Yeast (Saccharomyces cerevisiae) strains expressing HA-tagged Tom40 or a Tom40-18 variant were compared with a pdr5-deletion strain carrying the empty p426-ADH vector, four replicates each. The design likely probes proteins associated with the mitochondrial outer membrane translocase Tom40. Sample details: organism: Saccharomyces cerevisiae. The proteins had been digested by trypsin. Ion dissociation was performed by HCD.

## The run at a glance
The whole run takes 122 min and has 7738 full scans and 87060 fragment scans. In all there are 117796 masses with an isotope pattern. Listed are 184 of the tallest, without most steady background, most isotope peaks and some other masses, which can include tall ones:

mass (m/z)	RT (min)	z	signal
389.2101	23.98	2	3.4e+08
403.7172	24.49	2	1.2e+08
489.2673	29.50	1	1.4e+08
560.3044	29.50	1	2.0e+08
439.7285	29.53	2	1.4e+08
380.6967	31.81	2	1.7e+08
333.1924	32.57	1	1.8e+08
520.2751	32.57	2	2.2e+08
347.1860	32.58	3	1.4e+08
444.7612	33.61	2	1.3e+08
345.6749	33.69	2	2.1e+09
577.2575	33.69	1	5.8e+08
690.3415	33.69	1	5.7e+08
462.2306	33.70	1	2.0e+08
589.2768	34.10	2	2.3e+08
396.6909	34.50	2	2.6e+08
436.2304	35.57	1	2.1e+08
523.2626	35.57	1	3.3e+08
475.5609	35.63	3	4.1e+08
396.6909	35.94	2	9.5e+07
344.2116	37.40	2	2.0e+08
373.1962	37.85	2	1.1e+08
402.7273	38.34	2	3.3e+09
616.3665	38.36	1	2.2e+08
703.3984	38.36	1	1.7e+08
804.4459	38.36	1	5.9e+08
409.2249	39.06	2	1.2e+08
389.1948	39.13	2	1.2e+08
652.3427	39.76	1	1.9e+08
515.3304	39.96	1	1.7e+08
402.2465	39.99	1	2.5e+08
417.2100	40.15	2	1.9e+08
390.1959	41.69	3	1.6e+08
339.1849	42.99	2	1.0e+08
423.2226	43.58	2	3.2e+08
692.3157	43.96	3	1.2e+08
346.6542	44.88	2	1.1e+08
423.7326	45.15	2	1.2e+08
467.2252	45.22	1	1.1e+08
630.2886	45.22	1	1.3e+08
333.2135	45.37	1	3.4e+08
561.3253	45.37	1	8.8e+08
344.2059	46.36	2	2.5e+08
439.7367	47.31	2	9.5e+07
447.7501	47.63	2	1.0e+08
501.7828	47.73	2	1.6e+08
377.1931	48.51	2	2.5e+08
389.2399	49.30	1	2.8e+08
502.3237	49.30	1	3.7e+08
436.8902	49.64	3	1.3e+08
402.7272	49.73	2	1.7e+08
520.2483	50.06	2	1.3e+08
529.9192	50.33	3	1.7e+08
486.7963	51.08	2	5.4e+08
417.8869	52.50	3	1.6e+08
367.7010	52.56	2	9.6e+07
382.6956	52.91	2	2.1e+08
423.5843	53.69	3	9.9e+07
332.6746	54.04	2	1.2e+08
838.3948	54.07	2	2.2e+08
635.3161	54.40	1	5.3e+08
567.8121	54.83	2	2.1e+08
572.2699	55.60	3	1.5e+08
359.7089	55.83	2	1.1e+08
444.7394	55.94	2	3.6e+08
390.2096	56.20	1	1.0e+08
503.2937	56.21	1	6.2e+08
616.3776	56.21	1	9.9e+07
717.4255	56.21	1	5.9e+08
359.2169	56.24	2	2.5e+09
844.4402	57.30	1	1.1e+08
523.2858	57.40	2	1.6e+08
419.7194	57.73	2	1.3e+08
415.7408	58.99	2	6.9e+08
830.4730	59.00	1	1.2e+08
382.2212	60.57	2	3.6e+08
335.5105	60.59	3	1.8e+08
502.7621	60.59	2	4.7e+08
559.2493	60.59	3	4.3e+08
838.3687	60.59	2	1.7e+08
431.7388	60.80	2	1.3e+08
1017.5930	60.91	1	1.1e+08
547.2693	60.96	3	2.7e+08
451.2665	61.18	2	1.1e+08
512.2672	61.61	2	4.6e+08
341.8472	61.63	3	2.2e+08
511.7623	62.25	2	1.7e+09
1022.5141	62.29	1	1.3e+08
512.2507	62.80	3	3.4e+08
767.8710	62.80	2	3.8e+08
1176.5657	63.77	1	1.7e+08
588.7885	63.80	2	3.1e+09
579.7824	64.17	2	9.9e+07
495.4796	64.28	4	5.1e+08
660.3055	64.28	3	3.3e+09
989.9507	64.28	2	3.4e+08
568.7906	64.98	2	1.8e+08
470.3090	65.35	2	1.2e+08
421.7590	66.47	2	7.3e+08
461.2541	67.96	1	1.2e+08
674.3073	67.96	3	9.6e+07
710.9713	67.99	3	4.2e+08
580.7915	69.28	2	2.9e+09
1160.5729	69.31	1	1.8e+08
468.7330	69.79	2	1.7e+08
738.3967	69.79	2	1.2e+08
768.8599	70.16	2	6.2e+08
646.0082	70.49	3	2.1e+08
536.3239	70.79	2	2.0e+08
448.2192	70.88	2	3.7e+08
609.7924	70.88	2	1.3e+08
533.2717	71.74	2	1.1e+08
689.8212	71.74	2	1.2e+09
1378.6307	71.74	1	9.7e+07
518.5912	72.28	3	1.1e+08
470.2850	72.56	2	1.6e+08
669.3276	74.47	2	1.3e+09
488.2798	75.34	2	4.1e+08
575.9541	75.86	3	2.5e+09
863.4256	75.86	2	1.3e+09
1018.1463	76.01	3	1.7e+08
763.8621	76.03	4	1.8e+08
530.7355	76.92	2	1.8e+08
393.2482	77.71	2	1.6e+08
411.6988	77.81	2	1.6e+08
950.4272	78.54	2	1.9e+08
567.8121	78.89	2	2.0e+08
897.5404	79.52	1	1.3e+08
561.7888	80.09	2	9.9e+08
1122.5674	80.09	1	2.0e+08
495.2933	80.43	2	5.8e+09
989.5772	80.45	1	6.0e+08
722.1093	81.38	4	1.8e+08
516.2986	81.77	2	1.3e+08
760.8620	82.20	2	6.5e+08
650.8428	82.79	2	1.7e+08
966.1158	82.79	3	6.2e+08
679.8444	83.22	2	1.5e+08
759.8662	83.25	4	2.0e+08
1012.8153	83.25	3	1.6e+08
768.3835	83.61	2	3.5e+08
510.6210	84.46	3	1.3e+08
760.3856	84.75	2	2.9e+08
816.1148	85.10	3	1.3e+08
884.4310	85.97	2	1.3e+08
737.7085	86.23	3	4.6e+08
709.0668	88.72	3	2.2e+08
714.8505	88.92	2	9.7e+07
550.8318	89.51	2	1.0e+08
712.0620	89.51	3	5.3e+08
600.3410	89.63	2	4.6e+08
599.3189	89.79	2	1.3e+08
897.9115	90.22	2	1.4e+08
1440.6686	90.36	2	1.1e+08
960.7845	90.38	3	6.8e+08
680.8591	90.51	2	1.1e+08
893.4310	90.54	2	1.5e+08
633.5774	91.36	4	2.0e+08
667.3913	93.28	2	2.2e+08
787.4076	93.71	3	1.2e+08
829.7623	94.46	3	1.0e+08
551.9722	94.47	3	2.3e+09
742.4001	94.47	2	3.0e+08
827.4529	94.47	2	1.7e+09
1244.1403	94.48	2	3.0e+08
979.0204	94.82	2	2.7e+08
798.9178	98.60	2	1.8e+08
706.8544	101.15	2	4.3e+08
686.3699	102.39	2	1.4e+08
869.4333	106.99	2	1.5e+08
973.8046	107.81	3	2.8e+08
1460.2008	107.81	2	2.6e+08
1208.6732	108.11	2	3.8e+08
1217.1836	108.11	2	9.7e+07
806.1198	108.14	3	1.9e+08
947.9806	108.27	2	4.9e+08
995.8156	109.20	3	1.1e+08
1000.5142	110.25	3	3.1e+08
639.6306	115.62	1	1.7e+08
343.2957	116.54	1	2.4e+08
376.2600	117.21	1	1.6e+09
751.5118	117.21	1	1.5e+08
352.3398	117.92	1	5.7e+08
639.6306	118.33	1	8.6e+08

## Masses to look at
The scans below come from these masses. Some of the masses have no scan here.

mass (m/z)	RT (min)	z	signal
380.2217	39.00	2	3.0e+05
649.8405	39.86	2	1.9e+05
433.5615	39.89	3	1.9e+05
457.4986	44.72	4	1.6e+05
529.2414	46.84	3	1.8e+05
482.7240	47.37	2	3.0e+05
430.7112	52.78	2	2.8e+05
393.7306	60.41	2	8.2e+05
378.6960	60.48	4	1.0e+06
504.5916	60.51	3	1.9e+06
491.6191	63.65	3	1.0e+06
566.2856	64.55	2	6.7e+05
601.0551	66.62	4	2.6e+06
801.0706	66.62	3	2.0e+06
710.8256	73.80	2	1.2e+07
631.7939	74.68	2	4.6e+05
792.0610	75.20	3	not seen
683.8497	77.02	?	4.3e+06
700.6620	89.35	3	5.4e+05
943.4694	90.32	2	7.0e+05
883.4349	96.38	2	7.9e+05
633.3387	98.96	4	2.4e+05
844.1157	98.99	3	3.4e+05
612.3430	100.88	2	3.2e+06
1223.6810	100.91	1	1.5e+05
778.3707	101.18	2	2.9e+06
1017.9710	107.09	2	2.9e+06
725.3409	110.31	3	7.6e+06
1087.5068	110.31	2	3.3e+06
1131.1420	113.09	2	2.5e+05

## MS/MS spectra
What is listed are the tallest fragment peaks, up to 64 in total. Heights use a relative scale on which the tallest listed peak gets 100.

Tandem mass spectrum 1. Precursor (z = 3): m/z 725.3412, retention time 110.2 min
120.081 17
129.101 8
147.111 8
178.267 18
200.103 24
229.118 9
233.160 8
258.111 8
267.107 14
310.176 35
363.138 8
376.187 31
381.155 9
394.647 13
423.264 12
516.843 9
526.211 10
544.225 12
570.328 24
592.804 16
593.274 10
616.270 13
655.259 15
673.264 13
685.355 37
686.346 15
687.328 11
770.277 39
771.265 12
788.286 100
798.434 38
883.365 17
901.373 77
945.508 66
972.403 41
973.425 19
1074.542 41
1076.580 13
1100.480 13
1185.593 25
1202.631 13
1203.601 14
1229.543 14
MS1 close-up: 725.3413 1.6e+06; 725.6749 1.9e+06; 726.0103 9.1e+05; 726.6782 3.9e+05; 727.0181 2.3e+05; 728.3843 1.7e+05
Best candidate: EHNYEDIAQEFIDFIYK - 99%
Peak assignments:
120.081 17 Imm-F
129.101 8 y1-H2O
147.111 8 y1
178.267 18 n/a
200.103 24 internal AQ
229.118 9 internal DI
233.160 8 n/a
258.111 8 internal QE
267.107 14 b2
310.176 35 y2
363.138 8 b3-H2O
376.187 31 internal FID
381.155 9 b3
394.647 13 b6^2
423.264 12 y3
516.843 9 n/a
526.211 10 b4-H2O
544.225 12 b4
570.328 24 y4
592.804 16 y9-H2O^2
593.274 10 n/a
616.270 13 n/a
655.259 15 b5-H2O
673.264 13 b5
685.355 37 y5
686.346 15 n/a
687.328 11 n/a
770.277 39 b6-H2O
771.265 12 b6-NH3
788.286 100 b6
798.434 38 y6
883.365 17 b7-H2O
901.373 77 b7
945.508 66 y7
972.403 41 b8
973.425 19 n/a
1074.542 41 y8
1076.580 13 n/a
1100.480 13 b9
1185.593 25 y9-NH3
1202.631 13 y9
1203.601 14 n/a
1229.543 14 n/a

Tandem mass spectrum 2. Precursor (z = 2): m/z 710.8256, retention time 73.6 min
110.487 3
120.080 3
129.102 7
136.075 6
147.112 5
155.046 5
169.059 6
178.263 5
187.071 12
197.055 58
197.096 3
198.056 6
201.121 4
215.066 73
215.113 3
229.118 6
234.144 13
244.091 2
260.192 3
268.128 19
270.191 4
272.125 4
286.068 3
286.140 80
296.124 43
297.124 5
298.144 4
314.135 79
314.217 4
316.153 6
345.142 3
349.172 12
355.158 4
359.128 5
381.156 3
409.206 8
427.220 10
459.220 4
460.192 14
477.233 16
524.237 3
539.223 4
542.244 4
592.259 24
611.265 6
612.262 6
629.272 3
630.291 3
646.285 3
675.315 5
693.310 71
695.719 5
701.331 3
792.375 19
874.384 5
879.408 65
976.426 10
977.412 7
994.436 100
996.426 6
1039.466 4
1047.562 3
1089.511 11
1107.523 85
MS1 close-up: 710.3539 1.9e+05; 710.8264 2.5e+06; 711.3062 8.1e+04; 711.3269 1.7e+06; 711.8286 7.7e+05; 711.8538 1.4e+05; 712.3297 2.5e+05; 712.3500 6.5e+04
Best candidate: [Acetyl]-DGVLDSVTDQDSK - 55%
Peak assignments:
110.487 3 n/a
120.080 3 n/a
129.102 7 y1-H2O
136.075 6 n/a
147.112 5 y1
155.046 5 n/a
169.059 6 n/a
178.263 5 n/a
187.071 12 a2
197.055 58 b2-H2O
197.096 3 n/a
198.056 6 n/a
201.121 4 n/a
215.066 73 b2
215.113 3 n/a
229.118 6 internal LD
234.144 13 y2
244.091 2 n/a
260.192 3 n/a
268.128 19 n/a
270.191 4 n/a
272.125 4 n/a
286.068 3 n/a
286.140 80 a3
296.124 43 b3-H2O
297.124 5 n/a
298.144 4 n/a
314.135 79 b3
314.217 4 n/a
316.153 6 internal LDS
345.142 3 internal TDQ
349.172 12 y3
355.158 4 n/a
359.128 5 n/a
381.156 3 n/a
409.206 8 b4-H2O
427.220 10 b4
459.220 4 y4-H2O
460.192 14 n/a
477.233 16 y4
524.237 3 b5-H2O
539.223 4 n/a
542.244 4 b5
592.259 24 y5
611.265 6 b6-H2O
612.262 6 n/a
629.272 3 b6
630.291 3 n/a
646.285 3 n/a
675.315 5 n/a
693.310 71 y6
695.719 5 n/a
701.331 3 n/a
792.375 19 y7
874.384 5 n/a
879.408 65 y8
976.426 10 y9-H2O
977.412 7 y9-NH3
994.436 100 y9
996.426 6 n/a
1039.466 4 n/a
1047.562 3 n/a
1089.511 11 y10-H2O
1107.523 85 y10

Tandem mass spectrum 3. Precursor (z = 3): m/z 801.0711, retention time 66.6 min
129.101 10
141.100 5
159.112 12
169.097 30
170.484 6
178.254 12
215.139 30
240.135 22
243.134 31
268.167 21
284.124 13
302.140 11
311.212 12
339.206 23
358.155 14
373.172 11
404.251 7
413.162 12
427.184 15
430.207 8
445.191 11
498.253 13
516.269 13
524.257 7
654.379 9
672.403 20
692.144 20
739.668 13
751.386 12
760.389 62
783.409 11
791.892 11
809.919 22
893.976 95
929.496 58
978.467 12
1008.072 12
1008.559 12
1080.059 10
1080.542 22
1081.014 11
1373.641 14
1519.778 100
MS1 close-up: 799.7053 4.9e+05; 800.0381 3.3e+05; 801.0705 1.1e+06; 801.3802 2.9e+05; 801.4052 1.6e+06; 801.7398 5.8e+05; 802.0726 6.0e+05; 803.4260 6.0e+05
Best candidate: LEDSVAPAVPTETIKEDSDEKK - 90%
Peak assignments:
129.101 10 y1-H2O
141.100 5 n/a
159.112 12 n/a
169.097 30 n/a
170.484 6 n/a
178.254 12 n/a
215.139 30 a2
240.135 22 internal APA
243.134 31 b2
268.167 21 internal VAP
284.124 13 n/a
302.140 11 n/a
311.212 12 n/a
339.206 23 n/a
358.155 14 b3
373.172 11 internal KED
404.251 7 y3
413.162 12 n/a
427.184 15 b4-H2O
430.207 8 n/a
445.191 11 b4
498.253 13 n/a
516.269 13 n/a
524.257 7 n/a
654.379 9 n/a
672.403 20 n/a
692.144 20 n/a
739.668 13 n/a
751.386 12 y13-H2O^2
760.389 62 y13^2
783.409 11 n/a
791.892 11 n/a
809.919 22 y14^2
893.976 95 n/a
929.496 58 n/a
978.467 12 y8
1008.072 12 n/a
1008.559 12 n/a
1080.059 10 y20^2
1080.542 22 b11
1081.014 11 n/a
1373.641 14 n/a
1519.778 100 y13

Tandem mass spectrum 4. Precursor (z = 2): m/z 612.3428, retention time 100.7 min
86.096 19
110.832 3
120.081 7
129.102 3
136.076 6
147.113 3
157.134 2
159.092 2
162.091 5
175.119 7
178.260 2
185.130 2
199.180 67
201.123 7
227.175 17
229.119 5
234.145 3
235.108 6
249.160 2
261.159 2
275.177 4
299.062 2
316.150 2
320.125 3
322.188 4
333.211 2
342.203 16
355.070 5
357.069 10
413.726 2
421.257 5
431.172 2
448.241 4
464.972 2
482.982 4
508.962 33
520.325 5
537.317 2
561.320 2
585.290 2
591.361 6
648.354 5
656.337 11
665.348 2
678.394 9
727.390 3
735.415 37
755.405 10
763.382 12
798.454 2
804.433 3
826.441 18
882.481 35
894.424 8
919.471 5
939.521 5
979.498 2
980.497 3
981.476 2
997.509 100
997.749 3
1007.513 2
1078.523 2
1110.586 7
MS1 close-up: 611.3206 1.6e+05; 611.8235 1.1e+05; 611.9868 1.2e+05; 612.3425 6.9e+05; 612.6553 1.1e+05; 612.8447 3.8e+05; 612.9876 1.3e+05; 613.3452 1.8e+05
Best candidate: LIDFGSAVVFR - 99%
Peak assignments:
86.096 19 Imm-L/I
110.832 3 n/a
120.081 7 Imm-F
129.102 3 n/a
136.076 6 n/a
147.113 3 n/a
157.134 2 n/a
159.092 2 n/a
162.091 5 n/a
175.119 7 y1
178.260 2 n/a
185.130 2 n/a
199.180 67 a2
201.123 7 internal ID-CO
227.175 17 b2
229.119 5 internal ID
234.145 3 n/a
235.108 6 n/a
249.160 2 n/a
261.159 2 n/a
275.177 4 n/a
299.062 2 n/a
316.150 2 n/a
320.125 3 internal DFG
322.188 4 y2
333.211 2 n/a
342.203 16 b3
355.070 5 n/a
357.069 10 n/a
413.726 2 n/a
421.257 5 y3
431.172 2 n/a
448.241 4 n/a
464.972 2 n/a
482.982 4 n/a
508.962 33 n/a
520.325 5 y4
537.317 2 n/a
561.320 2 n/a
585.290 2 n/a
591.361 6 y5
648.354 5 n/a
656.337 11 n/a
665.348 2 n/a
678.394 9 y6
727.390 3 n/a
735.415 37 y7
755.405 10 n/a
763.382 12 n/a
798.454 2 n/a
804.433 3 n/a
826.441 18 n/a
882.481 35 y8
894.424 8 n/a
919.471 5 n/a
939.521 5 n/a
979.498 2 y9-H2O
980.497 3 y9-H2O M+1
981.476 2 n/a
997.509 100 y9
997.749 3 n/a
1007.513 2 n/a
1078.523 2 n/a
1110.586 7 y10
Probable second peptide in the scan: GRLEEAVALMDSIDVSK, charge 3, m/z 611.65; its peaks: y1 147.113, y2 234.145, y3 333.211, y4 448.241, y5 561.320, y6 648.354, b6 656.337, b7 755.405, y7 763.382, b8 826.441, y8 894.424, b9 939.521, y9 1007.513

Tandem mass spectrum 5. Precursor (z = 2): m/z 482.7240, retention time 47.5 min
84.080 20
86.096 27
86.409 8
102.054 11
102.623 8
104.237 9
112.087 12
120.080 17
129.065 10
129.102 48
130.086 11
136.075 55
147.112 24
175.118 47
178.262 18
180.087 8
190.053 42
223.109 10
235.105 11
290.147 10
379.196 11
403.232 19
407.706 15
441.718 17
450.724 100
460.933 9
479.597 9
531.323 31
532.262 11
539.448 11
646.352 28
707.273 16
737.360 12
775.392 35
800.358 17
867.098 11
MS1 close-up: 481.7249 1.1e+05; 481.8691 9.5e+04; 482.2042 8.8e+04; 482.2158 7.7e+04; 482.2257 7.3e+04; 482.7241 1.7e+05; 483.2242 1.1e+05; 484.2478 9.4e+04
Best candidate: [Acetyl]-M[Oxidation]EDKLDR - 99%
Peak assignments:
84.080 20 Imm-K-NH3
86.096 27 Imm-L/I
86.409 8 n/a
102.054 11 Imm-E
102.623 8 n/a
104.237 9 n/a
112.087 12 Imm-R-NH3
120.080 17 n/a
129.065 10 n/a
129.102 48 n/a
130.086 11 n/a
136.075 55 n/a
147.112 24 n/a
175.118 47 y1
178.262 18 n/a
180.087 8 n/a
190.053 42 b1
223.109 10 n/a
235.105 11 n/a
290.147 10 y2
379.196 11 y6-H2O^2
403.232 19 y3
407.706 15 n/a
441.718 17 n/a
450.724 100 precursor-CH4SO^2
460.933 9 n/a
479.597 9 n/a
531.323 31 y4
532.262 11 n/a
539.448 11 n/a
646.352 28 y5
707.273 16 n/a
737.360 12 n/a
775.392 35 y6
800.358 17 n/a
867.098 11 n/a

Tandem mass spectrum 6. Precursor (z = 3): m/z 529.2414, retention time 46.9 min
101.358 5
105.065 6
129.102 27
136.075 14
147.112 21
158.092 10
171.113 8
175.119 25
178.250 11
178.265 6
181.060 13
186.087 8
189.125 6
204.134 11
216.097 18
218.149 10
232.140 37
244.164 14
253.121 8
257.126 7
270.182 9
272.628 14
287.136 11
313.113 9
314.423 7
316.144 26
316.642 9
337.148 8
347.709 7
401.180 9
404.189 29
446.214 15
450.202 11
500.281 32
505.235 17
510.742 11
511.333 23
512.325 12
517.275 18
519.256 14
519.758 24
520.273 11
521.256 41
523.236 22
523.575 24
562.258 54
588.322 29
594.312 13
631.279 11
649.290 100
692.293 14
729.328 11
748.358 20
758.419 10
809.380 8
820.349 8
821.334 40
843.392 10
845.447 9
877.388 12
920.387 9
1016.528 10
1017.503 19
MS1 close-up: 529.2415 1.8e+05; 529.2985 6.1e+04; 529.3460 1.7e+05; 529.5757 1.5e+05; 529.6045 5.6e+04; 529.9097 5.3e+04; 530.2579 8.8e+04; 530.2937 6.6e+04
Best candidate: QDSSKYEVSGTGDGR - 99%
Peak assignments:
101.358 5 n/a
105.065 6 n/a
129.102 27 n/a
136.075 14 Imm-Y
147.112 21 n/a
158.092 10 y1-NH3
171.113 8 n/a
175.119 25 y1
178.250 11 n/a
178.265 6 n/a
181.060 13 n/a
186.087 8 n/a
189.125 6 n/a
204.134 11 n/a
216.097 18 a2
218.149 10 n/a
232.140 37 y2
244.164 14 n/a
253.121 8 y5^2
257.126 7 n/a
270.182 9 n/a
272.628 14 y6-H2O^2
287.136 11 n/a
313.113 9 b3-H2O
314.423 7 n/a
316.144 26 y7-H2O^2
316.642 9 n/a
337.148 8 n/a
347.709 7 n/a
401.180 9 n/a
404.189 29 y4
446.214 15 n/a
450.202 11 n/a
500.281 32 n/a
505.235 17 y5
510.742 11 n/a
511.333 23 n/a
512.325 12 n/a
517.275 18 n/a
519.256 14 n/a
519.758 24 n/a
520.273 11 internal KYEV
521.256 41 n/a
523.236 22 precursor-H2O^3
523.575 24 precursor-H2O^3 M+1
562.258 54 y6
588.322 29 n/a
594.312 13 n/a
631.279 11 y7-H2O
649.290 100 y7
692.293 14 b6-NH3
729.328 11 y14^2
748.358 20 y8
758.419 10 n/a
809.380 8 n/a
820.349 8 b7-H2O
821.334 40 b7-NH3
843.392 10 n/a
845.447 9 n/a
877.388 12 n/a
920.387 9 n/a
1016.528 10 n/a
1017.503 19 n/a

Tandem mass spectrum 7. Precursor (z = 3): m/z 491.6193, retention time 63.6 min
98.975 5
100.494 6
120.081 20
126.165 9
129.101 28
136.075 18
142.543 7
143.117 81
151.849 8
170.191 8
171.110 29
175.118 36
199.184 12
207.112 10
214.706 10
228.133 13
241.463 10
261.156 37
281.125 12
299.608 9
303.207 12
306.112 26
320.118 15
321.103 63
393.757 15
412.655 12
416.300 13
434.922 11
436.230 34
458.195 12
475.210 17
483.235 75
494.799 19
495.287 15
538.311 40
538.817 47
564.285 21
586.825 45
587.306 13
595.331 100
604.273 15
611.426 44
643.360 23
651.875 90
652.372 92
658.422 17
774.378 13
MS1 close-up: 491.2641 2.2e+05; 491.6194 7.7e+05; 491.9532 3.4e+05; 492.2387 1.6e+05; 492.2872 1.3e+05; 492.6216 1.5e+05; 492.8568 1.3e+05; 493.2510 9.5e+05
Best candidate: GLLNSSDKEIIKR - 99%
Peak assignments:
98.975 5 n/a
100.494 6 n/a
120.081 20 n/a
126.165 9 n/a
129.101 28 n/a
136.075 18 n/a
142.543 7 n/a
143.117 81 a2
151.849 8 n/a
170.191 8 n/a
171.110 29 b2
175.118 36 y1
199.184 12 n/a
207.112 10 n/a
214.706 10 n/a
228.133 13 n/a
241.463 10 n/a
261.156 37 n/a
281.125 12 n/a
299.608 9 n/a
303.207 12 n/a
306.112 26 n/a
320.118 15 n/a
321.103 63 n/a
393.757 15 y6^2
412.655 12 n/a
416.300 13 y3
434.922 11 n/a
436.230 34 n/a
458.195 12 n/a
475.210 17 n/a
483.235 75 n/a
494.799 19 y8^2
495.287 15 n/a
538.311 40 y9^2
538.817 47 y9^2 M+1
564.285 21 n/a
586.825 45 y10-NH3^2
587.306 13 n/a
595.331 100 y10^2
604.273 15 n/a
611.426 44 n/a
643.360 23 y11-NH3^2
651.875 90 y11^2
652.372 92 y11^2 M+1
658.422 17 y5
774.378 13 n/a

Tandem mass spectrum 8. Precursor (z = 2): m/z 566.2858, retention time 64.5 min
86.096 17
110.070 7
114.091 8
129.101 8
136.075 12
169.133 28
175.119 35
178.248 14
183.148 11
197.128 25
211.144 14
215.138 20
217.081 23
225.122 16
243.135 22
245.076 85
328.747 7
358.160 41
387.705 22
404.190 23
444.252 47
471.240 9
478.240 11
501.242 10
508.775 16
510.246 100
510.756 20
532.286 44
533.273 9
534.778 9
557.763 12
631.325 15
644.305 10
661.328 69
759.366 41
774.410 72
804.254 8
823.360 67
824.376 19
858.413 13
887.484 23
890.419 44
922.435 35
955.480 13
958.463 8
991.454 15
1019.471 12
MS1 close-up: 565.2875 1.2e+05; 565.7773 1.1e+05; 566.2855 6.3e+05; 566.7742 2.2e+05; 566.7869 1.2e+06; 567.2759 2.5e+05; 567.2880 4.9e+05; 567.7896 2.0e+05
Best candidate: DELLEKNDR - 99%
Peak assignments:
86.096 17 Imm-L/I
110.070 7 n/a
114.091 8 n/a
129.101 8 n/a
136.075 12 n/a
169.133 28 n/a
175.119 35 y1
178.248 14 n/a
183.148 11 n/a
197.128 25 n/a
211.144 14 n/a
215.138 20 internal EL-CO
217.081 23 a2
225.122 16 internal EL-H2O
243.135 22 internal EL
245.076 85 b2
328.747 7 n/a
358.160 41 b3
387.705 22 y6^2
404.190 23 y3
444.252 47 y7^2
471.240 9 b4
478.240 11 n/a
501.242 10 n/a
508.775 16 y8^2
510.246 100 n/a
510.756 20 n/a
532.286 44 y4
533.273 9 n/a
534.778 9 n/a
557.763 12 precursor-NH3^2
631.325 15 n/a
644.305 10 y5-NH3
661.328 69 y5
759.366 41 n/a
774.410 72 y6
804.254 8 n/a
823.360 67 n/a
824.376 19 n/a
858.413 13 n/a
887.484 23 y7
890.419 44 n/a
922.435 35 n/a
955.480 13 n/a
958.463 8 n/a
991.454 15 n/a
1019.471 12 n/a

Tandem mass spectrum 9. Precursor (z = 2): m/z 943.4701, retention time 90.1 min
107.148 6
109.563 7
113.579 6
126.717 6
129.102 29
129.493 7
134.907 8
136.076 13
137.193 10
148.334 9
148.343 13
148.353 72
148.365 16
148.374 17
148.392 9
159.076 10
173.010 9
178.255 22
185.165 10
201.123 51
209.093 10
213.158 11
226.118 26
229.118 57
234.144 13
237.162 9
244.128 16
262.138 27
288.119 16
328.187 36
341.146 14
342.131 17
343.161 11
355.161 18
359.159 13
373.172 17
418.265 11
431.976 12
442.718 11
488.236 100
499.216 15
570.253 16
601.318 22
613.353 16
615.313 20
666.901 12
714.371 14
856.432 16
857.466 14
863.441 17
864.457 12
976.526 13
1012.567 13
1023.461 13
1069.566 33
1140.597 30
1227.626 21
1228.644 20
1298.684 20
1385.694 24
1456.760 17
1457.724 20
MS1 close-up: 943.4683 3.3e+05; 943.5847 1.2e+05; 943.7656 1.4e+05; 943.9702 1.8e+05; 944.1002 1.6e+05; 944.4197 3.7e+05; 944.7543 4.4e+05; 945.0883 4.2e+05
Best candidate: SAEAAASASAGGVAAVFAYSK - 99%
Peak assignments:
107.148 6 n/a
109.563 7 n/a
113.579 6 n/a
126.717 6 n/a
129.102 29 y1-H2O
129.493 7 n/a
134.907 8 n/a
136.076 13 Imm-Y
137.193 10 n/a
148.334 9 n/a
148.343 13 n/a
148.353 72 n/a
148.365 16 n/a
148.374 17 n/a
148.392 9 n/a
159.076 10 b2
173.010 9 n/a
178.255 22 n/a
185.165 10 n/a
201.123 51 n/a
209.093 10 n/a
213.158 11 n/a
226.118 26 n/a
229.118 57 n/a
234.144 13 y2
237.162 9 n/a
244.128 16 n/a
262.138 27 n/a
288.119 16 b3
328.187 36 n/a
341.146 14 b4-H2O
342.131 17 n/a
343.161 11 internal AEAA
355.161 18 n/a
359.159 13 b4
373.172 17 n/a
418.265 11 n/a
431.976 12 n/a
442.718 11 n/a
488.236 100 n/a
499.216 15 n/a
570.253 16 b7-H2O
601.318 22 n/a
613.353 16 n/a
615.313 20 y5
666.901 12 n/a
714.371 14 y6
856.432 16 n/a
857.466 14 n/a
863.441 17 n/a
864.457 12 n/a
976.526 13 n/a
1012.567 13 n/a
1023.461 13 n/a
1069.566 33 y11
1140.597 30 y12
1227.626 21 y13
1228.644 20 n/a
1298.684 20 y14
1385.694 24 y15
1456.760 17 y16
1457.724 20 n/a

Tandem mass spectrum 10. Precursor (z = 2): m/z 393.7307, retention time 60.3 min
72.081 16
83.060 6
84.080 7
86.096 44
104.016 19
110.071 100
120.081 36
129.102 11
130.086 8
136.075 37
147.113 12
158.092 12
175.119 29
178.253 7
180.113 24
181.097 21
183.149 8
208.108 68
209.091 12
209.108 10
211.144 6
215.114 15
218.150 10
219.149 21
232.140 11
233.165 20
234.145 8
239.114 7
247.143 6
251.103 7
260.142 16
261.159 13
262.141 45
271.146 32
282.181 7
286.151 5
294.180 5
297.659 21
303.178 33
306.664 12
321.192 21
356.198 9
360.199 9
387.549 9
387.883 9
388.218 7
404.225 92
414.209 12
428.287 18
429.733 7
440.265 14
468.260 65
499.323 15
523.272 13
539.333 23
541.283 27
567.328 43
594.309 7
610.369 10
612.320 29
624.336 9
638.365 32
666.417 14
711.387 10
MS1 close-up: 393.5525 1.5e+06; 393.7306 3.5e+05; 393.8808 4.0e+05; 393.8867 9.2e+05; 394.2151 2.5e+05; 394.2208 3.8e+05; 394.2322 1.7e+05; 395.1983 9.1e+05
Best candidate: C[+71.0371]LAALPK - 75%
Peak assignments:
72.081 16 n/a
83.060 6 n/a
84.080 7 Imm-K-NH3
86.096 44 Imm-L/I
104.016 19 n/a
110.071 100 n/a
120.081 36 n/a
129.102 11 y1-H2O
130.086 8 y1-NH3
136.075 37 n/a
147.113 12 y1
158.092 12 n/a
175.119 29 n/a
178.253 7 n/a
180.113 24 n/a
181.097 21 n/a
183.149 8 n/a
208.108 68 n/a
209.091 12 n/a
209.108 10 n/a
211.144 6 n/a
215.114 15 n/a
218.150 10 n/a
219.149 21 n/a
232.140 11 n/a
233.165 20 n/a
234.145 8 n/a
239.114 7 n/a
247.143 6 n/a
251.103 7 n/a
260.142 16 a2
261.159 13 n/a
262.141 45 n/a
271.146 32 n/a
282.181 7 n/a
286.151 5 n/a
294.180 5 n/a
297.659 21 n/a
303.178 33 n/a
306.664 12 n/a
321.192 21 n/a
356.198 9 n/a
360.199 9 n/a
387.549 9 n/a
387.883 9 n/a
388.218 7 n/a
404.225 92 n/a
414.209 12 n/a
428.287 18 y4
429.733 7 n/a
440.265 14 n/a
468.260 65 n/a
499.323 15 y5
523.272 13 n/a
539.333 23 n/a
541.283 27 n/a
567.328 43 n/a
594.309 7 n/a
610.369 10 n/a
612.320 29 n/a
624.336 9 n/a
638.365 32 n/a
666.417 14 n/a
711.387 10 n/a

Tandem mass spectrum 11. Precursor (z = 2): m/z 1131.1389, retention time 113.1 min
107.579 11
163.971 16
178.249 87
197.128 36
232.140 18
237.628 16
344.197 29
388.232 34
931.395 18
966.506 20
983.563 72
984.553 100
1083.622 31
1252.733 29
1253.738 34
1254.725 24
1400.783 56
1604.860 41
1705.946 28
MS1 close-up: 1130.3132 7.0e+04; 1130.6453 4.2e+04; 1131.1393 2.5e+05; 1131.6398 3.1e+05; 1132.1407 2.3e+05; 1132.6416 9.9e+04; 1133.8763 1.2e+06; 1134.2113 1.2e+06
Best candidate: IVPVFTGFFGLVPTGLLN[Deamidated]GVGR - 85%
Peak assignments:
107.579 11 n/a
163.971 16 n/a
178.249 87 n/a
197.128 36 internal VP
232.140 18 y2
237.628 16 n/a
344.197 29 internal PVF
388.232 34 y4
931.395 18 n/a
966.506 20 n/a
983.563 72 n/a
984.553 100 y10
1083.622 31 y11
1252.733 29 n/a
1253.738 34 y13
1254.725 24 n/a
1400.783 56 y14
1604.860 41 y16
1705.946 28 y17

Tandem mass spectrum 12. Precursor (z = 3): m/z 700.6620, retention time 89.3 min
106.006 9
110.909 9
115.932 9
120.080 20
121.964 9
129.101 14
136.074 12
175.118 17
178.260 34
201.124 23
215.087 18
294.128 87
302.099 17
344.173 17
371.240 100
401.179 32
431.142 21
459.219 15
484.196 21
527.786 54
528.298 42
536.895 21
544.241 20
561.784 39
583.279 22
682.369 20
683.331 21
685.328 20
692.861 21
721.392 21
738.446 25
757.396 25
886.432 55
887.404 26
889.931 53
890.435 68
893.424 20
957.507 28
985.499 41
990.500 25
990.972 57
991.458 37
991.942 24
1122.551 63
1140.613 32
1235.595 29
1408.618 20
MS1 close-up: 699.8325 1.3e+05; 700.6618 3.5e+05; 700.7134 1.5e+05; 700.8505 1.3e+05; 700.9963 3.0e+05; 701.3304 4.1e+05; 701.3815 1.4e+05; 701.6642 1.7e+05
Best candidate: C[+71.0371]FDDAEIIHVEGDVDPVR - 90%
Peak assignments:
106.006 9 n/a
110.909 9 n/a
115.932 9 n/a
120.080 20 Imm-F
121.964 9 n/a
129.101 14 n/a
136.074 12 n/a
175.118 17 y1
178.260 34 n/a
201.124 23 n/a
215.087 18 n/a
294.128 87 a2
302.099 17 internal DDA
344.173 17 n/a
371.240 100 y3
401.179 32 n/a
431.142 21 internal DDAE
459.219 15 n/a
484.196 21 n/a
527.786 54 n/a
528.298 42 n/a
536.895 21 n/a
544.241 20 n/a
561.784 39 y10^2
583.279 22 n/a
682.369 20 n/a
683.331 21 y6-NH3
685.328 20 n/a
692.861 21 n/a
721.392 21 n/a
738.446 25 n/a
757.396 25 y7
886.432 55 y8
887.404 26 n/a
889.931 53 y16^2
890.435 68 y16^2 M+1
893.424 20 n/a
957.507 28 n/a
985.499 41 y9
990.500 25 n/a
990.972 57 n/a
991.458 37 n/a
991.942 24 n/a
1122.551 63 y10
1140.613 32 n/a
1235.595 29 n/a
1408.618 20 n/a

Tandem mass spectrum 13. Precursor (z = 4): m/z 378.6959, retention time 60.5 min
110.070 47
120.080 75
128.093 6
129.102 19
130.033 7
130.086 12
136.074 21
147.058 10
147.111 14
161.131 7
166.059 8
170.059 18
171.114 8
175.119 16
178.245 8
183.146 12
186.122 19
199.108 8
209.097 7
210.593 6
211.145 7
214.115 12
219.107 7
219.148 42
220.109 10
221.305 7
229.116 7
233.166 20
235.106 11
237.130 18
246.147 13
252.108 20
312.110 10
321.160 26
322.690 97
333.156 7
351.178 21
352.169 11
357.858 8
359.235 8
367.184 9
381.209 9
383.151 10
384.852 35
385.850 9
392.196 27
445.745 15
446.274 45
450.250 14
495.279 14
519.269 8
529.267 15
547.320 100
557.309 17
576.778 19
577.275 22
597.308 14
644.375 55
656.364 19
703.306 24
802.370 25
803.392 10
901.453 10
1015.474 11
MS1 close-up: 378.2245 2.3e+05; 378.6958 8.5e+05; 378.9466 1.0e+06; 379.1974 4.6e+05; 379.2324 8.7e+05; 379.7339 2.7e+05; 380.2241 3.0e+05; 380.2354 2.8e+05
Best candidate: LFVHNVVC[+71.0371]HAC[+71.0371]K - 90%
Peak assignments:
110.070 47 Imm-H
120.080 75 Imm-F
128.093 6 n/a
129.102 19 y1-H2O
130.033 7 n/a
130.086 12 y1-NH3
136.074 21 n/a
147.058 10 n/a
147.111 14 y1
161.131 7 n/a
166.059 8 n/a
170.059 18 n/a
171.114 8 n/a
175.119 16 n/a
178.245 8 n/a
183.146 12 n/a
186.122 19 n/a
199.108 8 n/a
209.097 7 n/a
210.593 6 n/a
211.145 7 n/a
214.115 12 n/a
219.107 7 n/a
219.148 42 n/a
220.109 10 n/a
221.305 7 n/a
229.116 7 n/a
233.166 20 a2
235.106 11 y5^3
237.130 18 n/a
246.147 13 n/a
252.108 20 n/a
312.110 10 n/a
321.160 26 y2
322.690 97 n/a
333.156 7 n/a
351.178 21 internal VHN
352.169 11 n/a
357.858 8 n/a
359.235 8 n/a
367.184 9 n/a
381.209 9 n/a
383.151 10 internal C[+71.0371]HA
384.852 35 y9^3
385.850 9 n/a
392.196 27 y3
445.745 15 n/a
446.274 45 n/a
450.250 14 internal VHNV
495.279 14 n/a
519.269 8 n/a
529.267 15 n/a
547.320 100 n/a
557.309 17 n/a
576.778 19 y9^2
577.275 22 y9^2 M+1
597.308 14 n/a
644.375 55 n/a
656.364 19 n/a
703.306 24 y5
802.370 25 y6
803.392 10 n/a
901.453 10 y7
1015.474 11 y8

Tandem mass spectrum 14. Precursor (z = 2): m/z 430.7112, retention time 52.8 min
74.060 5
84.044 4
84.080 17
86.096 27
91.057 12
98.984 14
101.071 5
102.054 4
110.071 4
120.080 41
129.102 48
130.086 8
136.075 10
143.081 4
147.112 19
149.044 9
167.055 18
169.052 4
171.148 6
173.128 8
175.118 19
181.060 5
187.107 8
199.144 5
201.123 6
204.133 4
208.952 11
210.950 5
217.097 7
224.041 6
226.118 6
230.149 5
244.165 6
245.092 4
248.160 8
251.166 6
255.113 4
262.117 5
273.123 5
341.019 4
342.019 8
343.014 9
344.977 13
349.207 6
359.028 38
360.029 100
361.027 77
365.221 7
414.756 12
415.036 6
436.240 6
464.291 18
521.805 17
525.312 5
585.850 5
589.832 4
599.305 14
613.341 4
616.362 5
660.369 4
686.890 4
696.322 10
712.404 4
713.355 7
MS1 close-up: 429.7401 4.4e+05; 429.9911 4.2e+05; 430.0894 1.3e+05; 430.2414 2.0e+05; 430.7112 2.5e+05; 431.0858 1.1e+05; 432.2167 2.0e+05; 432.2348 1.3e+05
Best candidate: FNYSTTK - 95%
Peak assignments:
74.060 5 Imm-T
84.044 4 n/a
84.080 17 Imm-K-NH3
86.096 27 n/a
91.057 12 n/a
98.984 14 n/a
101.071 5 n/a
102.054 4 n/a
110.071 4 n/a
120.080 41 Imm-F
129.102 48 y1-H2O
130.086 8 y1-NH3
136.075 10 Imm-Y
143.081 4 n/a
147.112 19 y1
149.044 9 n/a
167.055 18 n/a
169.052 4 n/a
171.148 6 n/a
173.128 8 n/a
175.118 19 n/a
181.060 5 n/a
187.107 8 n/a
199.144 5 n/a
201.123 6 n/a
204.133 4 n/a
208.952 11 n/a
210.950 5 n/a
217.097 7 n/a
224.041 6 n/a
226.118 6 n/a
230.149 5 y2-H2O
244.165 6 n/a
245.092 4 b2-NH3
248.160 8 y2
251.166 6 n/a
255.113 4 n/a
262.117 5 b2
273.123 5 n/a
341.019 4 n/a
342.019 8 n/a
343.014 9 n/a
344.977 13 n/a
349.207 6 y3
359.028 38 n/a
360.029 100 n/a
361.027 77 n/a
365.221 7 n/a
414.756 12 n/a
415.036 6 n/a
436.240 6 y4
464.291 18 n/a
521.805 17 n/a
525.312 5 n/a
585.850 5 n/a
589.832 4 n/a
599.305 14 y5
613.341 4 n/a
616.362 5 n/a
660.369 4 n/a
686.890 4 n/a
696.322 10 y6-NH3
712.404 4 n/a
713.355 7 y6

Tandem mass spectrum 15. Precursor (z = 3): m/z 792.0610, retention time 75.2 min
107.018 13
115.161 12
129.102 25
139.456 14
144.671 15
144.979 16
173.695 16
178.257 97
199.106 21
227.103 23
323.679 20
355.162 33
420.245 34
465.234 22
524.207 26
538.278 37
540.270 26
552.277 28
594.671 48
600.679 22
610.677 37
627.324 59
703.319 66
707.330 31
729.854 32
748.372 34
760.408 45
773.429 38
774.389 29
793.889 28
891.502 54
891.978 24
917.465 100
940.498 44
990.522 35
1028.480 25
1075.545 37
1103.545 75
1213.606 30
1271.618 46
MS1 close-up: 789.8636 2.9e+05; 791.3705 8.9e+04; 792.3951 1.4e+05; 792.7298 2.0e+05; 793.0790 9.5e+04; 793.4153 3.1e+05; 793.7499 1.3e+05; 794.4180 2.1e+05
Best candidate: KREFEEGGGLPEQPLNPDFSK - 60%
Peak assignments:
107.018 13 n/a
115.161 12 n/a
129.102 25 y1-H2O
139.456 14 n/a
144.671 15 n/a
144.979 16 n/a
173.695 16 n/a
178.257 97 n/a
199.106 21 n/a
227.103 23 n/a
323.679 20 n/a
355.162 33 n/a
420.245 34 n/a
465.234 22 n/a
524.207 26 n/a
538.278 37 n/a
540.270 26 n/a
552.277 28 b10^2
594.671 48 n/a
600.679 22 n/a
610.677 37 n/a
627.324 59 n/a
703.319 66 n/a
707.330 31 y6
729.854 32 n/a
748.372 34 n/a
760.408 45 n/a
773.429 38 n/a
774.389 29 n/a
793.889 28 n/a
891.502 54 n/a
891.978 24 n/a
917.465 100 y8
940.498 44 n/a
990.522 35 n/a
1028.480 25 n/a
1075.545 37 a10
1103.545 75 b10
1213.606 30 n/a
1271.618 46 y11

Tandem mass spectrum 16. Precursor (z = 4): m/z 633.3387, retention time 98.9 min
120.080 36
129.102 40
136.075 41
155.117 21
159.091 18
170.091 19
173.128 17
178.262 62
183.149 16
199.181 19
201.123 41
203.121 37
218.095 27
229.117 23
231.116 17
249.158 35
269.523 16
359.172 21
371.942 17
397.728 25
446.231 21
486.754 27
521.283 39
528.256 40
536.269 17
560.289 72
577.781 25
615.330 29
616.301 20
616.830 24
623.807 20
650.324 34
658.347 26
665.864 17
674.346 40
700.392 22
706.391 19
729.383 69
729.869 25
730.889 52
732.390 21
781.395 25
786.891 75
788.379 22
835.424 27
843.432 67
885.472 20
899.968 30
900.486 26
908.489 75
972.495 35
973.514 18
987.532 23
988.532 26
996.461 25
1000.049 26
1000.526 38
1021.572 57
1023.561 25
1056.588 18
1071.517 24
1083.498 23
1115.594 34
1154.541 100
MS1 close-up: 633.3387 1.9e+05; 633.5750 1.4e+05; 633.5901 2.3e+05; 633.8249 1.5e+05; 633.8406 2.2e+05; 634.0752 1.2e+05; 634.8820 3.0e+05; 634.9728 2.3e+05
Best candidate: VMTSISILLDEVNPEEKKEEVK - 90%
Peak assignments:
120.080 36 n/a
129.102 40 y1-H2O
136.075 41 n/a
155.117 21 n/a
159.091 18 n/a
170.091 19 n/a
173.128 17 n/a
178.262 62 n/a
183.149 16 n/a
199.181 19 n/a
201.123 41 n/a
203.121 37 a2
218.095 27 n/a
229.117 23 n/a
231.116 17 b2
249.158 35 n/a
269.523 16 n/a
359.172 21 n/a
371.942 17 n/a
397.728 25 n/a
446.231 21 n/a
486.754 27 n/a
521.283 39 n/a
528.256 40 n/a
536.269 17 n/a
560.289 72 n/a
577.781 25 n/a
615.330 29 y10^2
616.301 20 n/a
616.830 24 n/a
623.807 20 n/a
650.324 34 n/a
658.347 26 n/a
665.864 17 n/a
674.346 40 n/a
700.392 22 n/a
706.391 19 n/a
729.383 69 y12^2
729.869 25 n/a
730.889 52 n/a
732.390 21 b7
781.395 25 n/a
786.891 75 y13^2
788.379 22 n/a
835.424 27 n/a
843.432 67 y14^2
885.472 20 n/a
899.968 30 y15^2
900.486 26 n/a
908.489 75 n/a
972.495 35 n/a
973.514 18 n/a
987.532 23 n/a
988.532 26 n/a
996.461 25 n/a
1000.049 26 y17^2
1000.526 38 y8-H2O
1021.572 57 n/a
1023.561 25 n/a
1056.588 18 y18^2
1071.517 24 n/a
1083.498 23 n/a
1115.594 34 y9
1154.541 100 n/a
Probable second peptide in the scan: LKDNHATYQLDLFSGVAHGFAAR, charge 4, m/z 633.58; its peaks: y5 521.283, y6 658.347, y9 885.472, y10 972.495, b9 1071.517

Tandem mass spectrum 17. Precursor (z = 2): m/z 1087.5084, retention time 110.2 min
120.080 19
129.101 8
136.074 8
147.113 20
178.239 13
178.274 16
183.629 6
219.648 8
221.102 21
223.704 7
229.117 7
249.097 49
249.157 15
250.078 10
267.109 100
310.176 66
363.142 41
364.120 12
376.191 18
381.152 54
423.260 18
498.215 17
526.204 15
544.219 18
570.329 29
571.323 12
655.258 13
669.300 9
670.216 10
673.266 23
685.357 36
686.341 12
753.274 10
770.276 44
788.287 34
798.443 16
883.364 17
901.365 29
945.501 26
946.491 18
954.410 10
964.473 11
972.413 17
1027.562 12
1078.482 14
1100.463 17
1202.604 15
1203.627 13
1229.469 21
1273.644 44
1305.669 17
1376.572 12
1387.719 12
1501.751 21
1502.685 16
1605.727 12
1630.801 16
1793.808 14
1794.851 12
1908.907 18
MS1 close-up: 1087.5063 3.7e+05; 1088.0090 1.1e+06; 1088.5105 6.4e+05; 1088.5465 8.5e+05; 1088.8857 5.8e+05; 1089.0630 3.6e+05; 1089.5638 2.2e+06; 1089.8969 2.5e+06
The same neutral mass as scan 1, in a different charge state and at about the same time. Shared peaks include that scan's y1, y2, y3, y4, y5, y6, y7 and y9.
Best candidate: EHNYEDIAQEFIDFIYK - 99%
Peak assignments:
120.080 19 Imm-F
129.101 8 y1-H2O
136.074 8 Imm-Y
147.113 20 y1
178.239 13 n/a
178.274 16 n/a
183.629 6 n/a
219.648 8 n/a
221.102 21 n/a
223.704 7 n/a
229.117 7 internal DI
249.097 49 b2-H2O
249.157 15 n/a
250.078 10 n/a
267.109 100 b2
310.176 66 y2
363.142 41 b3-H2O
364.120 12 b3-NH3
376.191 18 n/a
381.152 54 b3
423.260 18 y3
498.215 17 n/a
526.204 15 b4-H2O
544.219 18 b4
570.329 29 y4
571.323 12 n/a
655.258 13 b5-H2O
669.300 9 n/a
670.216 10 n/a
673.266 23 b5
685.357 36 y5
686.341 12 n/a
753.274 10 n/a
770.276 44 b6-H2O
788.287 34 b6
798.443 16 y6
883.364 17 b7-H2O
901.365 29 b7
945.501 26 y7
946.491 18 n/a
954.410 10 b8-H2O
964.473 11 n/a
972.413 17 b8
1027.562 12 n/a
1078.482 14 n/a
1100.463 17 b9
1202.604 15 y9
1203.627 13 n/a
1229.469 21 n/a
1273.644 44 y10
1305.669 17 n/a
1376.572 12 b11
1387.719 12 n/a
1501.751 21 y12
1502.685 16 n/a
1605.727 12 n/a
1630.801 16 y13
1793.808 14 n/a
1794.851 12 n/a
1908.907 18 n/a

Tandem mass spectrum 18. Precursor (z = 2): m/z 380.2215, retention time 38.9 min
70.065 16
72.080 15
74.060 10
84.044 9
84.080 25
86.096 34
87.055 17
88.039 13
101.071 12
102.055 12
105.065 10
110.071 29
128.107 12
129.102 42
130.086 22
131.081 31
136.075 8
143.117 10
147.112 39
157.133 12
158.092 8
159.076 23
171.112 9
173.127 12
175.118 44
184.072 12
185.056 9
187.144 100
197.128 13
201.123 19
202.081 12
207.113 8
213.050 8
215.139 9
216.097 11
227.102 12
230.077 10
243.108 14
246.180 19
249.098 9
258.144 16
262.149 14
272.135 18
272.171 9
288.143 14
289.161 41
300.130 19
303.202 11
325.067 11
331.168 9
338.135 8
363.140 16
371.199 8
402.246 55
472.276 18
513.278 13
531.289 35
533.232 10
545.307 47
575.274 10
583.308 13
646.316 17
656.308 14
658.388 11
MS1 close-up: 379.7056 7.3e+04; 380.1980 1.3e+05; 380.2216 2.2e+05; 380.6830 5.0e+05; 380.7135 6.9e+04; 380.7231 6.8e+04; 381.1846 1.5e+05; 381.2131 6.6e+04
Best candidate: TLNQGVK - 98%
Peak assignments:
70.065 16 n/a
72.080 15 Imm-V
74.060 10 a1
84.044 9 Imm-Q-NH3
84.080 25 Imm-K-NH3
86.096 34 Imm-L/I
87.055 17 Imm-N
88.039 13 n/a
101.071 12 Imm-Q
102.055 12 n/a
105.065 10 n/a
110.071 29 n/a
128.107 12 n/a
129.102 42 y1-H2O
130.086 22 y1-NH3
131.081 31 n/a
136.075 8 n/a
143.117 10 n/a
147.112 39 y1
157.133 12 n/a
158.092 8 n/a
159.076 23 n/a
171.112 9 n/a
173.127 12 n/a
175.118 44 n/a
184.072 12 n/a
185.056 9 n/a
187.144 100 a2
197.128 13 b2-H2O
201.123 19 n/a
202.081 12 n/a
207.113 8 n/a
213.050 8 n/a
215.139 9 b2
216.097 11 n/a
227.102 12 n/a
230.077 10 n/a
243.108 14 n/a
246.180 19 y2
249.098 9 n/a
258.144 16 n/a
262.149 14 n/a
272.135 18 n/a
272.171 9 n/a
288.143 14 n/a
289.161 41 n/a
300.130 19 internal NQG
303.202 11 y3
325.067 11 n/a
331.168 9 n/a
338.135 8 n/a
363.140 16 n/a
371.199 8 n/a
402.246 55 n/a
472.276 18 n/a
513.278 13 n/a
531.289 35 n/a
533.232 10 n/a
545.307 47 y5
575.274 10 n/a
583.308 13 n/a
646.316 17 n/a
656.308 14 n/a
658.388 11 y6

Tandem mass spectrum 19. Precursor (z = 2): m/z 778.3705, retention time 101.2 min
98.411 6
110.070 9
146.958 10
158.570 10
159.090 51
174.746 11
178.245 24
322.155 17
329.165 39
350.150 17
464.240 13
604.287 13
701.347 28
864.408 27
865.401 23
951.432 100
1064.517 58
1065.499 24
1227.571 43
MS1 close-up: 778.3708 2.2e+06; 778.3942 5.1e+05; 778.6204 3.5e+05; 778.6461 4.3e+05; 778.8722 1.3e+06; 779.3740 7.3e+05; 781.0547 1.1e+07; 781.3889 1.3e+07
Best candidate: AAWYISYGEWGPR - 99%
Peak assignments:
98.411 6 n/a
110.070 9 n/a
146.958 10 n/a
158.570 10 n/a
159.090 51 Imm-W
174.746 11 n/a
178.245 24 n/a
322.155 17 n/a
329.165 39 b3
350.150 17 n/a
464.240 13 n/a
604.287 13 n/a
701.347 28 y6
864.408 27 y7
865.401 23 n/a
951.432 100 y8
1064.517 58 y9
1065.499 24 n/a
1227.571 43 b10

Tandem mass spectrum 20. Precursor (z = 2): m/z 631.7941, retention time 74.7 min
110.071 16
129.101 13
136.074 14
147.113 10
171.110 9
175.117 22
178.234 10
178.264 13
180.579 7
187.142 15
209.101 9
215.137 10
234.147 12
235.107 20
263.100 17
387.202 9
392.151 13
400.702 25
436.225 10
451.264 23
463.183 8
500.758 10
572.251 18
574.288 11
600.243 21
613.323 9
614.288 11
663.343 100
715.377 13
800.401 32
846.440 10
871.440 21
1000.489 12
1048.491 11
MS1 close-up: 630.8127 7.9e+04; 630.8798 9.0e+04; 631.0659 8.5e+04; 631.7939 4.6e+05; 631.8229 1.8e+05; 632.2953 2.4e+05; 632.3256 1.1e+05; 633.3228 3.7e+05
Best candidate: DFEAHPDYIR - 99%
Peak assignments:
110.071 16 Imm-H
129.101 13 n/a
136.074 14 Imm-Y
147.113 10 n/a
171.110 9 n/a
175.117 22 y1
178.234 10 n/a
178.264 13 n/a
180.579 7 n/a
187.142 15 n/a
209.101 9 internal AH
215.137 10 n/a
234.147 12 n/a
235.107 20 a2
263.100 17 b2
387.202 9 n/a
392.151 13 b3
400.702 25 y6^2
436.225 10 y7^2
451.264 23 y3
463.183 8 b4
500.758 10 n/a
572.251 18 n/a
574.288 11 y9^2
600.243 21 b5
613.323 9 n/a
614.288 11 n/a
663.343 100 y5
715.377 13 n/a
800.401 32 y6
846.440 10 n/a
871.440 21 y7
1000.489 12 y8
1048.491 11 n/a

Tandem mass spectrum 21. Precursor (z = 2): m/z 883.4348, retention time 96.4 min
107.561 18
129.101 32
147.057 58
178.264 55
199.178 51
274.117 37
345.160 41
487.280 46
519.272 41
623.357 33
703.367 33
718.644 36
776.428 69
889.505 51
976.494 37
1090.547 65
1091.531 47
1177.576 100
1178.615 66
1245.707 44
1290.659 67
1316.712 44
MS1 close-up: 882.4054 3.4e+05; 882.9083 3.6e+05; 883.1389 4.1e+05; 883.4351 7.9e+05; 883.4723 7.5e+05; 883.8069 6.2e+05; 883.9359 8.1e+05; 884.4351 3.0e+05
Best candidate: AVC[+71.0371]MLSNTTAIADAWK - 90%
Peak assignments:
107.561 18 n/a
129.101 32 y1-H2O
147.057 58 n/a
178.264 55 n/a
199.178 51 n/a
274.117 37 n/a
345.160 41 b3
487.280 46 n/a
519.272 41 n/a
623.357 33 n/a
703.367 33 y6
718.644 36 n/a
776.428 69 n/a
889.505 51 n/a
976.494 37 y9
1090.547 65 y10
1091.531 47 n/a
1177.576 100 y11
1178.615 66 n/a
1245.707 44 n/a
1290.659 67 y12
1316.712 44 n/a

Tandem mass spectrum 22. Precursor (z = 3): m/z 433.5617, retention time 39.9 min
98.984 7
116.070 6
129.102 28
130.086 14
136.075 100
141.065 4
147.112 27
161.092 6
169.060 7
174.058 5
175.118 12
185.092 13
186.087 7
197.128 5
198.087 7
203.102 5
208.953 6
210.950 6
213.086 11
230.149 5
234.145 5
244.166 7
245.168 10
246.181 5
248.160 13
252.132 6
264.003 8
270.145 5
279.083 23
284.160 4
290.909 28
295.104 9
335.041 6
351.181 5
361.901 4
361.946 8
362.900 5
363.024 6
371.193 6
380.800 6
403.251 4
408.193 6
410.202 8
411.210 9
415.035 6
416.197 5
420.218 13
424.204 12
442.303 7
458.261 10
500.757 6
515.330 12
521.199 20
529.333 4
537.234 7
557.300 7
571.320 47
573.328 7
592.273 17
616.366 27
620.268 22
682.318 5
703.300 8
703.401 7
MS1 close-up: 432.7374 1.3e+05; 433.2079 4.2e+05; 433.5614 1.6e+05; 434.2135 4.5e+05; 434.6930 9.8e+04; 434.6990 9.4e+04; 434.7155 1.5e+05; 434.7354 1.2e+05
Best candidate: GQLNDGQKPVDK - 90%
Peak assignments:
98.984 7 n/a
116.070 6 n/a
129.102 28 y1-H2O
130.086 14 y1-NH3
136.075 100 n/a
141.065 4 n/a
147.112 27 y1
161.092 6 n/a
169.060 7 b2-NH3
174.058 5 n/a
175.118 12 n/a
185.092 13 n/a
186.087 7 b2
197.128 5 n/a
198.087 7 n/a
203.102 5 n/a
208.953 6 n/a
210.950 6 n/a
213.086 11 n/a
230.149 5 n/a
234.145 5 n/a
244.166 7 n/a
245.168 10 n/a
246.181 5 n/a
248.160 13 n/a
252.132 6 n/a
264.003 8 n/a
270.145 5 n/a
279.083 23 n/a
284.160 4 n/a
290.909 28 n/a
295.104 9 n/a
335.041 6 n/a
351.181 5 n/a
361.901 4 n/a
361.946 8 n/a
362.900 5 n/a
363.024 6 n/a
371.193 6 n/a
380.800 6 n/a
403.251 4 n/a
408.193 6 n/a
410.202 8 n/a
411.210 9 n/a
415.035 6 n/a
416.197 5 n/a
420.218 13 n/a
424.204 12 n/a
442.303 7 n/a
458.261 10 y4
500.757 6 y9^2
515.330 12 n/a
521.199 20 n/a
529.333 4 n/a
537.234 7 n/a
557.300 7 y10^2
571.320 47 n/a
573.328 7 n/a
592.273 17 n/a
616.366 27 n/a
620.268 22 n/a
682.318 5 n/a
703.300 8 n/a
703.401 7 n/a

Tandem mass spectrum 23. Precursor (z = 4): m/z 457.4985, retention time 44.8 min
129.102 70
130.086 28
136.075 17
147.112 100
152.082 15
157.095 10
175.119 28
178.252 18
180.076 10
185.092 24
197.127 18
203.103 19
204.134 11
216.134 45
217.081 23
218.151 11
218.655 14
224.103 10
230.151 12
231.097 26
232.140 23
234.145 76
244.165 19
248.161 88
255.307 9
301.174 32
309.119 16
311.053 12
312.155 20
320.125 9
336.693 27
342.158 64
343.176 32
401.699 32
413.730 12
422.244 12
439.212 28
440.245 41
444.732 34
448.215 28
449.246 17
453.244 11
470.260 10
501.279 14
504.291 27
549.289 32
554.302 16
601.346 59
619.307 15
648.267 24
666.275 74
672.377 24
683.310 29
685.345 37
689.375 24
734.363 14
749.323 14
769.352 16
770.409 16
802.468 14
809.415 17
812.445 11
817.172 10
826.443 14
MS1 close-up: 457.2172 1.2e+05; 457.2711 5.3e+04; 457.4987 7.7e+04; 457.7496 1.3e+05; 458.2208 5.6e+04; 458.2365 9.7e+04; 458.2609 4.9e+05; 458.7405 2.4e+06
Best candidate: KRPVDTEISEAPSNKR - 90%
Peak assignments:
129.102 70 n/a
130.086 28 n/a
136.075 17 n/a
147.112 100 n/a
152.082 15 n/a
157.095 10 n/a
175.119 28 y1
178.252 18 n/a
180.076 10 n/a
185.092 24 n/a
197.127 18 n/a
203.103 19 n/a
204.134 11 n/a
216.134 45 n/a
217.081 23 n/a
218.151 11 n/a
218.655 14 n/a
224.103 10 n/a
230.151 12 n/a
231.097 26 n/a
232.140 23 n/a
234.145 76 n/a
244.165 19 n/a
248.161 88 n/a
255.307 9 n/a
301.174 32 y5^2
309.119 16 n/a
311.053 12 n/a
312.155 20 n/a
320.125 9 n/a
336.693 27 y6^2
342.158 64 n/a
343.176 32 n/a
401.699 32 n/a
413.730 12 b7^2
422.244 12 n/a
439.212 28 n/a
440.245 41 n/a
444.732 34 y8^2
448.215 28 n/a
449.246 17 n/a
453.244 11 precursor-NH3^4
470.260 10 b8^2
501.279 14 y9^2
504.291 27 y4
549.289 32 n/a
554.302 16 n/a
601.346 59 y5
619.307 15 n/a
648.267 24 n/a
666.275 74 n/a
672.377 24 y6
683.310 29 n/a
685.345 37 n/a
689.375 24 n/a
734.363 14 n/a
749.323 14 n/a
769.352 16 n/a
770.409 16 n/a
802.468 14 n/a
809.415 17 b7-NH3
812.445 11 n/a
817.172 10 n/a
826.443 14 b7

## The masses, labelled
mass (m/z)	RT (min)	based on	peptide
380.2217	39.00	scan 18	TLNQGVK
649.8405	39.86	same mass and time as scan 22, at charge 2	GQLNDGQKPVDK
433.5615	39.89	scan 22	GQLNDGQKPVDK
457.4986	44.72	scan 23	KRPVDTEISEAPSNKR
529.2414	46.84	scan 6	QDSSKYEVSGTGDGR
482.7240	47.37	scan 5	[Acetyl]-M[Oxidation]EDKLDR
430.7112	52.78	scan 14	FNYSTTK
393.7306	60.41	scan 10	C[+71.0371]LAALPK (uncertain)
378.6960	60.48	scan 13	LFVHNVVC[+71.0371]HAC[+71.0371]K
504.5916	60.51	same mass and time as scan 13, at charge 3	LFVHNVVC[+71.0371]HAC[+71.0371]K
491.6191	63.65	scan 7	GLLNSSDKEIIKR
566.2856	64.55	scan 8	DELLEKNDR
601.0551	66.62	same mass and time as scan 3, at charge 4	LEDSVAPAVPTETIKEDSDEKK
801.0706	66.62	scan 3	LEDSVAPAVPTETIKEDSDEKK
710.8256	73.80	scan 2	[Acetyl]-DGVLDSVTDQDSK (uncertain)
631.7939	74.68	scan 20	DFEAHPDYIR
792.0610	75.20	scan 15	KREFEEGGGLPEQPLNPDFSK (uncertain)
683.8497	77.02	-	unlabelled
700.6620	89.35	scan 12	C[+71.0371]FDDAEIIHVEGDVDPVR
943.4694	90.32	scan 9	SAEAAASASAGGVAAVFAYSK
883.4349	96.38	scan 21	AVC[+71.0371]MLSNTTAIADAWK
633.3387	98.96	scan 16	VMTSISILLDEVNPEEKKEEVK
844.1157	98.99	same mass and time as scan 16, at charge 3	VMTSISILLDEVNPEEKKEEVK
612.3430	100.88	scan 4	LIDFGSAVVFR
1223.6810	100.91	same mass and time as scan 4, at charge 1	LIDFGSAVVFR
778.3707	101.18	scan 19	AAWYISYGEWGPR
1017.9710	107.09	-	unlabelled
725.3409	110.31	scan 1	EHNYEDIAQEFIDFIYK
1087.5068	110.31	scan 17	EHNYEDIAQEFIDFIYK
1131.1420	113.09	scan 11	IVPVFTGFFGLVPTGLLN[Deamidated]GVGR